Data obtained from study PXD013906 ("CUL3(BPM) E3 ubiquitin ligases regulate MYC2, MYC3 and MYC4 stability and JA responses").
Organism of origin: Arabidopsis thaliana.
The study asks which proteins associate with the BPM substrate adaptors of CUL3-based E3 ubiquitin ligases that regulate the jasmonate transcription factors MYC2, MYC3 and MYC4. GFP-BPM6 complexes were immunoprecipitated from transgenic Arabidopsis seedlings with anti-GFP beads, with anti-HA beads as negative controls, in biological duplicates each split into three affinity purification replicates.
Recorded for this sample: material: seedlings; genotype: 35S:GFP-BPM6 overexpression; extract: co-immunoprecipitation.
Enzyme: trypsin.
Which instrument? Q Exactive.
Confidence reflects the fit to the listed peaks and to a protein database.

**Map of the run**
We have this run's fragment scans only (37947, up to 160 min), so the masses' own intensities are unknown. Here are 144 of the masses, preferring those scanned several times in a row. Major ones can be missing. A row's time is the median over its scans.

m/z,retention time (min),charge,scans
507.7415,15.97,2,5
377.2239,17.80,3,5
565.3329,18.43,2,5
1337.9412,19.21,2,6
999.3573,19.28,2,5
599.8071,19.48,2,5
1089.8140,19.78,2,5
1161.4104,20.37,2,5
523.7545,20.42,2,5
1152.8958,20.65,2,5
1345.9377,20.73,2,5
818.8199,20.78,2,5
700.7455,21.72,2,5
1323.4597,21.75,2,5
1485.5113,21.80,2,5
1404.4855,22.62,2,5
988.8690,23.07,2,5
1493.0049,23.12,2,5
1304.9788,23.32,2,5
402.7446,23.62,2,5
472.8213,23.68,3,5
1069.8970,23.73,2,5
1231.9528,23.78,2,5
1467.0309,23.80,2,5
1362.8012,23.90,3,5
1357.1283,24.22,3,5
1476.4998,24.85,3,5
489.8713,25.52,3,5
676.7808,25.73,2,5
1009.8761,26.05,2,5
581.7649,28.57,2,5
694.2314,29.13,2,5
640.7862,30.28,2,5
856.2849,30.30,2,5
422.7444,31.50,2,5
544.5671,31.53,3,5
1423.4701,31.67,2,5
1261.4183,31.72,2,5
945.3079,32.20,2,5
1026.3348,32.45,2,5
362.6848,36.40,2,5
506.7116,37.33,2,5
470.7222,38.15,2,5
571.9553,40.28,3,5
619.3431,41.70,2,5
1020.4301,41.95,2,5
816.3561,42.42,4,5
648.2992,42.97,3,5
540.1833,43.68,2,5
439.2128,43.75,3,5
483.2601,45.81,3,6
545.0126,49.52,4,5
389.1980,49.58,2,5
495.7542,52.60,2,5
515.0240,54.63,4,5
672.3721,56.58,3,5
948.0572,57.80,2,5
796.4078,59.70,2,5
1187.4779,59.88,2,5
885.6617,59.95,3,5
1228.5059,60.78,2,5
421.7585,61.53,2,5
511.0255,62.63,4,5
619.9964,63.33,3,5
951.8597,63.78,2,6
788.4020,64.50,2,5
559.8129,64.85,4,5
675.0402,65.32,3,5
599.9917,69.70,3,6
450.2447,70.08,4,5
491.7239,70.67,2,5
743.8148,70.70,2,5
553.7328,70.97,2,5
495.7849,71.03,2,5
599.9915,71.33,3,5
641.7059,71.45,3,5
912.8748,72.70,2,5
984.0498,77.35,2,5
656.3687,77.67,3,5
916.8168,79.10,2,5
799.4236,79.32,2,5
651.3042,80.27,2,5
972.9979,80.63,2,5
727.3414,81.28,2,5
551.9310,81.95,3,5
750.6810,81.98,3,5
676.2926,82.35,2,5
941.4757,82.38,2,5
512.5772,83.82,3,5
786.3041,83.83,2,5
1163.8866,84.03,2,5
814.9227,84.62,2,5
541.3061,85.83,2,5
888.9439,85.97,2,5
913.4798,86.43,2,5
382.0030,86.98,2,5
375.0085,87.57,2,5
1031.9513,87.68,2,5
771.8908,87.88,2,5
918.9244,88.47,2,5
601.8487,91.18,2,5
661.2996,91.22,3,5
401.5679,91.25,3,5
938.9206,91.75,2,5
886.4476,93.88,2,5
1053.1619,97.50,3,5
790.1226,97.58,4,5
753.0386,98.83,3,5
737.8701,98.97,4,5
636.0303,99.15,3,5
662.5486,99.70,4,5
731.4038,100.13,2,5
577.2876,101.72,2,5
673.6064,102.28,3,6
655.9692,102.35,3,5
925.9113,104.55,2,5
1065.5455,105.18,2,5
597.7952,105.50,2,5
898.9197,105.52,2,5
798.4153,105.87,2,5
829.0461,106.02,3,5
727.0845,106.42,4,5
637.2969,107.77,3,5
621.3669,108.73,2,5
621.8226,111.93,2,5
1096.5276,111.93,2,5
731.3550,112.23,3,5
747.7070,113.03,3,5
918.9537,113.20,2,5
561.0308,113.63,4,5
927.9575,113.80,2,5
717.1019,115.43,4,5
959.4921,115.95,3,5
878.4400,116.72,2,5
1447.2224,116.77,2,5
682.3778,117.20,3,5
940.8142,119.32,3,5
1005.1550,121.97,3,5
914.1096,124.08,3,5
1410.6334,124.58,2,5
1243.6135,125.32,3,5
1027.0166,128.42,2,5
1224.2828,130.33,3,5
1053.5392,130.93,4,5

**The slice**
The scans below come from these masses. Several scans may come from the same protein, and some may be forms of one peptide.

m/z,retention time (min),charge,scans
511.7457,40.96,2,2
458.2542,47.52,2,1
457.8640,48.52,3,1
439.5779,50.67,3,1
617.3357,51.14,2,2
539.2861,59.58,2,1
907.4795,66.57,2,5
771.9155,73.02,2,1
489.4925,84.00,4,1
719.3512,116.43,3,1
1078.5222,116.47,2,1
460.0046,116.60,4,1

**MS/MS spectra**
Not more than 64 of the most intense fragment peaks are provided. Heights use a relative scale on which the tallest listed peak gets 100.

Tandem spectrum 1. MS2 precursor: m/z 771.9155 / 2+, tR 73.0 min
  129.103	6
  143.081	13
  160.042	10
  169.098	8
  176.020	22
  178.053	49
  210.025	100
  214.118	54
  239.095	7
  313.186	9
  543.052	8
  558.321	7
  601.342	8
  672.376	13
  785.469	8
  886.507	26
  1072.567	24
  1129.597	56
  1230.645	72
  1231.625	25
Proposed peptide: AAAVTGGETIANAQLR, confident
Interpreted peaks: b2+ 143.08; b3+ 214.12; b4+ 313.19; y5+ 601.34; y6+ 672.38; y7+ 785.47; y8+ 886.51; y10+ 1072.57; y11+ 1129.60; y12+ 1230.65

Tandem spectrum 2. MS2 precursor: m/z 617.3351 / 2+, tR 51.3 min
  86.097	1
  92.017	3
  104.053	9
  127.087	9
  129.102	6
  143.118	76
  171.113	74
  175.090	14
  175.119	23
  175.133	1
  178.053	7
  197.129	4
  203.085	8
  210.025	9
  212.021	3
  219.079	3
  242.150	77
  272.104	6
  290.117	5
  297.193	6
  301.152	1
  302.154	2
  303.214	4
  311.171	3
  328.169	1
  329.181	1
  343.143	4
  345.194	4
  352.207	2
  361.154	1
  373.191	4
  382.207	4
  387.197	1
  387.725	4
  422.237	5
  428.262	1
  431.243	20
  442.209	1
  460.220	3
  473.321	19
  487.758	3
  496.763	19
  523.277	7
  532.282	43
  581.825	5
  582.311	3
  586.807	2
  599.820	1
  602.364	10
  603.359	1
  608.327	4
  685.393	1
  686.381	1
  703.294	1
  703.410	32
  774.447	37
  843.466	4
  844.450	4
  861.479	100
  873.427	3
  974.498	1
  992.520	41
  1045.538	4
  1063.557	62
Proposed peptide: AVAMSATEGLKR, confident
Interpreted peaks: imm. L/I 86.10; imm. M 104.05; a2+ 143.12; b2+ 171.11; int(AM-CO) 175.09; y1+ 175.12; int(AM) 203.09; int(MS) 219.08; b3+ 242.15; int(AMS-H2O) 272.10; int(AMS) 290.12; int(VAM) 302.15; y2+ 303.21; a4+ 345.19; y6++ 352.21; int(AMSA) 361.15; b4+ 373.19; y7++ 387.73; y8-H2O++ 422.24; y8++ 431.24; b5-H2O+ 442.21; b5+ 460.22; y4+ 473.32; y9-H2O++ 487.76; y9++ 496.76; y10-H2O++ 523.28; y10++ 532.28; y5+ 602.36; precursor-H2O++ 608.33; y6-H2O+ 685.39; y6-NH3+ 686.38; y6+ 703.41; y7+ 774.45; y8-H2O+ 843.47; y8-NH3+ 844.45; y8+ 861.48; y9+ 992.52; y10-H2O+ 1045.54; y10+ 1063.56

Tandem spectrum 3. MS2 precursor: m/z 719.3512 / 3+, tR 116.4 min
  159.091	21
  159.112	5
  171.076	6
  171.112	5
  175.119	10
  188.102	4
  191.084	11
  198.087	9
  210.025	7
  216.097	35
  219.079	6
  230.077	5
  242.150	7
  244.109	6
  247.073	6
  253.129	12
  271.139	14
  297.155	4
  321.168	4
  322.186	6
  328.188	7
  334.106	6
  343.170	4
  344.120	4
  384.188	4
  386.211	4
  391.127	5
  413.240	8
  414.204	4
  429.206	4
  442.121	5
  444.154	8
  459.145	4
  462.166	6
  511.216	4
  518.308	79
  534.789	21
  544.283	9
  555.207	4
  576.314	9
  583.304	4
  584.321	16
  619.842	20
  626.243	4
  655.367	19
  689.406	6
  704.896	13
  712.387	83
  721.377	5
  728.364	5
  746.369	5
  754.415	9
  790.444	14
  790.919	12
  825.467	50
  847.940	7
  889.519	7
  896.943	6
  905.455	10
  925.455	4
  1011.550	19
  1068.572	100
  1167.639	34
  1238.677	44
Proposed peptide: AGSMDNGDGIAVGWLGHPVFR, confident
Interpreted peaks: imm. W 159.09; int(GI) 171.11; y1+ 175.12; a3+ 188.10; int(SM-CO) 191.08; b3-H2O+ 198.09; b3+ 216.10; int(SM) 219.08; int(DN) 230.08; int(GIA) 242.15; int(GW) 244.11; int(MD) 247.07; y2+ 322.19; y5++ 328.19; int(SMD) 334.11; int(NGDG) 344.12; int(GSMD) 391.13; y7++ 413.24; b5-H2O+ 444.15; b5+ 462.17; y4+ 518.31; y9++ 534.79; y10++ 584.32; y11++ 619.84; y5+ 655.37; y13++ 704.90; y6+ 712.39; y15++ 790.92; y7+ 825.47; y16++ 847.94; y17-NH3++ 896.94; y17++ 905.46; y8+ 1011.55; y9+ 1068.57; y10+ 1167.64; y11+ 1238.68
Apparently also in the isolation window: TTPPSVYPLAPGSAAQTNSM(ox)VTLGC(cam)LVK, 4+, precursor 719.87. Ions: y5+ 576.31; b6+ 583.30; b7+ 746.37; y7+ 790.44; y8+ 889.52

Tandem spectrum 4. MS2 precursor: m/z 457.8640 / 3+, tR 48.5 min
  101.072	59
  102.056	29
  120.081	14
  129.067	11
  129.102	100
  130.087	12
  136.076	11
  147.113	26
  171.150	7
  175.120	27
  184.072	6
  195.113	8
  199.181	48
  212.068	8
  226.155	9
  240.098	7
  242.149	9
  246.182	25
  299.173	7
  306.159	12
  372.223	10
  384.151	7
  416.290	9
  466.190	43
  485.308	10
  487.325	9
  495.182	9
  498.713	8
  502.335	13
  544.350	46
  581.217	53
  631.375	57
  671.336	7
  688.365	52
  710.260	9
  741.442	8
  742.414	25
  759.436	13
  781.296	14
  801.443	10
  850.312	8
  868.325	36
Proposed peptide: no confident match

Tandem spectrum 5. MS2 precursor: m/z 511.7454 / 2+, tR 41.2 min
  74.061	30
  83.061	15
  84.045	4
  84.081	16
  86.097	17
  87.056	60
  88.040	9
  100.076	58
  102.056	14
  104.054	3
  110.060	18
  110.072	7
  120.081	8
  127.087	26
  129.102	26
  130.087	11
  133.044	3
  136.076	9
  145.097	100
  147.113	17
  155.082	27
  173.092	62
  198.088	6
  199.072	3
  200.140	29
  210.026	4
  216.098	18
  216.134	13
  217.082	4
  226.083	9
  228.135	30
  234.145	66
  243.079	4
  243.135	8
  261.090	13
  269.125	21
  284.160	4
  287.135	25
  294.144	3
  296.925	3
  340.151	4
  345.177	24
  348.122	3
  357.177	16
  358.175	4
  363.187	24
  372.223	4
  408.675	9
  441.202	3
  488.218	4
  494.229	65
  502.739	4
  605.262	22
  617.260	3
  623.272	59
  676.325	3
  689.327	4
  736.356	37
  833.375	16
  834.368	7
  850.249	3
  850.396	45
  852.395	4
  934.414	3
Proposed peptide: ATNLEMESK, confident
Interpreted peaks: imm. T 74.06; imm. E-H2O 84.05; imm. K-NH3 84.08; imm. L/I 86.10; imm. N 87.06; imm. E 102.06; imm. M 104.05; y1-H2O+ 129.10; y1-NH3+ 130.09; a2+ 145.10; y1+ 147.11; b2-H2O+ 155.08; b2+ 173.09; int(TN-H2O) 198.09; int(ES-H2O) 199.07; int(NL-CO) 200.14; int(TN) 216.10; y2-H2O+ 216.13; int(ES) 217.08; int(NL) 228.14; y2+ 234.15; int(EM-H2O) 243.08; int(LE) 243.14; int(EM) 261.09; b3-H2O+ 269.13; b3+ 287.14; y3-H2O+ 345.18; int(MES) 348.12; int(NLE) 357.18; y3+ 363.19; int(NLEM) 488.22; y4+ 494.23; precursor-H2O++ 502.74; y5-H2O+ 605.26; y5+ 623.27; y6+ 736.36; y7-NH3+ 833.38; y7+ 850.40; y8-NH3+ 934.41

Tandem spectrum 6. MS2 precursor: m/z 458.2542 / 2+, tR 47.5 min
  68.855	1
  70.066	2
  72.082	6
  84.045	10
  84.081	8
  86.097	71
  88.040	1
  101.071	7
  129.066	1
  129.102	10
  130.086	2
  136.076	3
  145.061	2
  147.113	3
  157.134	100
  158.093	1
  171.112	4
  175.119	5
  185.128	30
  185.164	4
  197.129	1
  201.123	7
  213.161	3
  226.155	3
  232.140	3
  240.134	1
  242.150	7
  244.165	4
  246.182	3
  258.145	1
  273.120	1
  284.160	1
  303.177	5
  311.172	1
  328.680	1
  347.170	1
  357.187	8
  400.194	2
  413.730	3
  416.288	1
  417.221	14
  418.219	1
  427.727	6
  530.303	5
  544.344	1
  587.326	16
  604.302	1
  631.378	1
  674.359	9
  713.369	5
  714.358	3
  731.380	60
Proposed peptide: ALGSGLNAGR, confident
Interpreted peaks: imm. L/I 86.10; int(AG-CO) 101.07; int(AG) 129.07; int(GS) 145.06; a2+ 157.13; y1-NH3+ 158.09; int(LG) 171.11; y1+ 175.12; b2+ 185.13; y2+ 232.14; int(LGS-H2O) 240.13; b3+ 242.15; int(LGS) 258.15; y3+ 303.18; b4-H2O+ 311.17; y7-H2O++ 328.68; y8-H2O++ 357.19; y4-NH3+ 400.19; y9-H2O++ 413.73; y4+ 417.22; y5+ 530.30; y6+ 587.33; y7+ 674.36; y8-H2O+ 713.37; y8-NH3+ 714.36; y8+ 731.38

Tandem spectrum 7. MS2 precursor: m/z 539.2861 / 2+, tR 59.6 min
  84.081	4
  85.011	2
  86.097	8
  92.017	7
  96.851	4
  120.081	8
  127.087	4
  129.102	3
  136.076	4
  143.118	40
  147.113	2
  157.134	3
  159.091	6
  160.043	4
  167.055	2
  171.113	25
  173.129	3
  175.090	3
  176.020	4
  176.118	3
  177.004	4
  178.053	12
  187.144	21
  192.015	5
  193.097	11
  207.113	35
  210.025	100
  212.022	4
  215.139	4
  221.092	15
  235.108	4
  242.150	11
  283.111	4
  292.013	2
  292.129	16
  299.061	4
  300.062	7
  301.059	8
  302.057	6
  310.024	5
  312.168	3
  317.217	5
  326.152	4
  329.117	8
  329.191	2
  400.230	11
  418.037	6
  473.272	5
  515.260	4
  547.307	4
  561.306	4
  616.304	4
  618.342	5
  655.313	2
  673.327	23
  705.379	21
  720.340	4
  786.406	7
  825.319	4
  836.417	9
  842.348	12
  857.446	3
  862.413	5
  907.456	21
Relative to scan 2, the neutral mass is about 156.10 Da lighter. Shared peaks include scan 2's b2+ and b3+. Shifted by that mass: scan 2's y2+ to 147.11 (y1+ here), y4+ to 317.22 (y3+ here), y6+ to 547.31 (y5+ here), y7+ to 618.34 (y6+ here), y8+ to 705.38 (y7+ here).
Proposed peptide: AVAMSATEGLK, confident
Interpreted peaks: imm. K-NH3 84.08; imm. L/I 86.10; y1-H2O+ 129.10; a2+ 143.12; y1+ 147.11; b2+ 171.11; b3+ 242.15; y3+ 317.22; y5+ 547.31; y6+ 618.34; y7+ 705.38; y8+ 836.42; y9+ 907.46
Apparently also in the isolation window: GYALGTDAPGR, 2+, precursor 539.27. Ions: b2+ 221.09; b3+ 292.13; y3+ 329.19; y4+ 400.23; y5+ 515.26; y6+ 616.30; y7+ 673.33; y8+ 786.41; y9+ 857.45

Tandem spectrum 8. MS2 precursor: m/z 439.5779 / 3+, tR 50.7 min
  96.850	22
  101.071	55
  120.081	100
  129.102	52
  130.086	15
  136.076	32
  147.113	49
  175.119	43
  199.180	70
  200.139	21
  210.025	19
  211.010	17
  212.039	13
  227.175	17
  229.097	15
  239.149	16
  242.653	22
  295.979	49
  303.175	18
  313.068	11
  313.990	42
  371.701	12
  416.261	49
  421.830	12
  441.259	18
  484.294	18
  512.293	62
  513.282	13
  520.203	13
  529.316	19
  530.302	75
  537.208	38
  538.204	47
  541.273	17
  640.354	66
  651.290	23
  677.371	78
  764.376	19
Proposed peptide: VRQGAQFNIQR, confident
Interpreted peaks: imm. Q 101.07; b2-NH3++ 120.08; y1+ 175.12; b2-NH3+ 239.15; y2+ 303.18; y3+ 416.26; b4+ 441.26; b5+ 512.29; y4-NH3+ 513.28; y4+ 530.30; b6+ 640.35; y5+ 677.37

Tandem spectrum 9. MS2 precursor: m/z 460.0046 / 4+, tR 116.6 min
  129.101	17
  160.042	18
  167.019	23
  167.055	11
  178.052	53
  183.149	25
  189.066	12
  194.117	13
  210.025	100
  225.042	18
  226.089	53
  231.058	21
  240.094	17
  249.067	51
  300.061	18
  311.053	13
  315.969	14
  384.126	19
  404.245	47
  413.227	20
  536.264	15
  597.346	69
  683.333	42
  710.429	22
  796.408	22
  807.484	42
Proposed peptide: MGHPIFLFSPLAIHTR, confident
Interpreted peaks: b2+ 189.07; y7++ 404.25; y3+ 413.23; b5+ 536.26; y5+ 597.35; b6+ 683.33; y6+ 710.43; y7+ 807.48

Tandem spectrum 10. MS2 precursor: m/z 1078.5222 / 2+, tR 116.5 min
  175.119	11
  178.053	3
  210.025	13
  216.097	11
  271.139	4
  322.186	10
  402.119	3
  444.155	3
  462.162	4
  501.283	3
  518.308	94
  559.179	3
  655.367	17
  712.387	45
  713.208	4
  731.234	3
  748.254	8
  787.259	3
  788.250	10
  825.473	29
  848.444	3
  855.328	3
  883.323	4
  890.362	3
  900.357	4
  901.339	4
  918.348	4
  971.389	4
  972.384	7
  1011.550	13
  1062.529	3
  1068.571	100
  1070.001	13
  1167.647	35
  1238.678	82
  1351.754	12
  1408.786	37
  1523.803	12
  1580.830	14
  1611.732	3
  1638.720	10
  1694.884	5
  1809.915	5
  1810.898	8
Same neutral mass as scan 3, in a different charge state and at about the same time. Recurring here: scan 3's y4+, y5+, y6+, y7+, y8+, y9+, y10+ and y11+.
Proposed peptide: AGSMDNGDGIAVGWLGHPVFR, confident
Interpreted peaks: y1+ 175.12; b3+ 216.10; y2+ 322.19; b5-H2O+ 444.16; b5+ 462.16; y4-NH3+ 501.28; y4+ 518.31; b6-NH3+ 559.18; y5+ 655.37; y6+ 712.39; b8-NH3+ 731.23; b8+ 748.25; b9-H2O+ 787.26; b9-NH3+ 788.25; y7+ 825.47; b10-H2O+ 900.36; b10-NH3+ 901.34; b11-H2O+ 971.39; y8+ 1011.55; y9+ 1068.57; precursor-NH3++ 1070.00; y10+ 1167.65; y11+ 1238.68; y12+ 1351.75; y13+ 1408.79; y14+ 1523.80; y15+ 1580.83; b17+ 1638.72; y16+ 1694.88; y17+ 1809.92

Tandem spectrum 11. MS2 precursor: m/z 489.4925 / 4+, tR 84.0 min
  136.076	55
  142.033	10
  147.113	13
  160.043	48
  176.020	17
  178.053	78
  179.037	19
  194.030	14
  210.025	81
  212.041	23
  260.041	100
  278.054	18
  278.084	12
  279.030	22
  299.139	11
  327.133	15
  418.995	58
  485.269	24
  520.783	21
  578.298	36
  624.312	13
Proposed peptide: YYC(cam)TVIDAPGHRDFIK, fairly confident
Interpreted peaks: imm. Y 136.08; y1+ 147.11; a2+ 299.14; b2+ 327.13; y8++ 485.27; y9++ 520.78; y10++ 578.30

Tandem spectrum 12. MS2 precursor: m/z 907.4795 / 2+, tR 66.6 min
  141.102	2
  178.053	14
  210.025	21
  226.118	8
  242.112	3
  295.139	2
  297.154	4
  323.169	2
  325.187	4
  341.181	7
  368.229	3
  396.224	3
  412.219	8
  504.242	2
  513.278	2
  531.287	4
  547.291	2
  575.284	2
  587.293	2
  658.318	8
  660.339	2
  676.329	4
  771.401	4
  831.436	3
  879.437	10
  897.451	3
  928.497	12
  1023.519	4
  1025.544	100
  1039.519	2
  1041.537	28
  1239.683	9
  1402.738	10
Proposed peptide: AP(ox)QVYTIPPPKEQMAK, doubtful
Interpreted peaks: int(P(ox)Q) 242.11; b3-H2O+ 295.14; int(P(ox)QV) 341.18; b4+ 412.22; int(P(ox)QVY) 504.24; y9++ 513.28; a5+ 547.29; b5+ 575.28; b6-H2O+ 658.32; b6+ 676.33; b7-H2O+ 771.40; y7+ 831.44; y8+ 928.50; y9+ 1025.54; y11+ 1239.68; y12+ 1402.74

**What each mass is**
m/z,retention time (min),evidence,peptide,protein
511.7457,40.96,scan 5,ATNLEMESK,atpB
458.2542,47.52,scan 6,ALGSGLNAGR,LTP1
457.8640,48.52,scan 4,unknown,-
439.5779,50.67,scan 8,VRQGAQFNIQR,Pyridoxamine 5'-phosphate oxidase family protein (Q8L637)
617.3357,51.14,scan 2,AVAMSATEGLKR,atpB
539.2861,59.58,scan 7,AVAMSATEGLK,atpB
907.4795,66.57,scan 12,AP(ox)QVYTIPPPKEQMAK (only a guess),-
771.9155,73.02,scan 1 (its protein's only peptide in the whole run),AAAVTGGETIANAQLR,Uncharacterized protein (A0A654FLZ1) (rests on one peptide)
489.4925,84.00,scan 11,YYC(cam)TVIDAPGHRDFIK,A1
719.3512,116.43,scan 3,AGSMDNGDGIAVGWLGHPVFR,psbB
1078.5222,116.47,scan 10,AGSMDNGDGIAVGWLGHPVFR,psbB
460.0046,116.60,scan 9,MGHPIFLFSPLAIHTR,Pyridoxamine 5'-phosphate oxidase family protein (Q8L637)

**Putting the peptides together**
- Scans 2, 5 and 7: 3 peptides of ATP synthase subunit beta, chloroplastic (atpB, P19366). These scans cover residues 76-87 and 487-495 of its 498 residues.
- Scans 8 and 9: 2 peptides of Pyridoxamine 5'-phosphate oxidase family protein (At3g21140, Q8L637). These scans cover residues 186-201 and 345-355 of its 387 residues.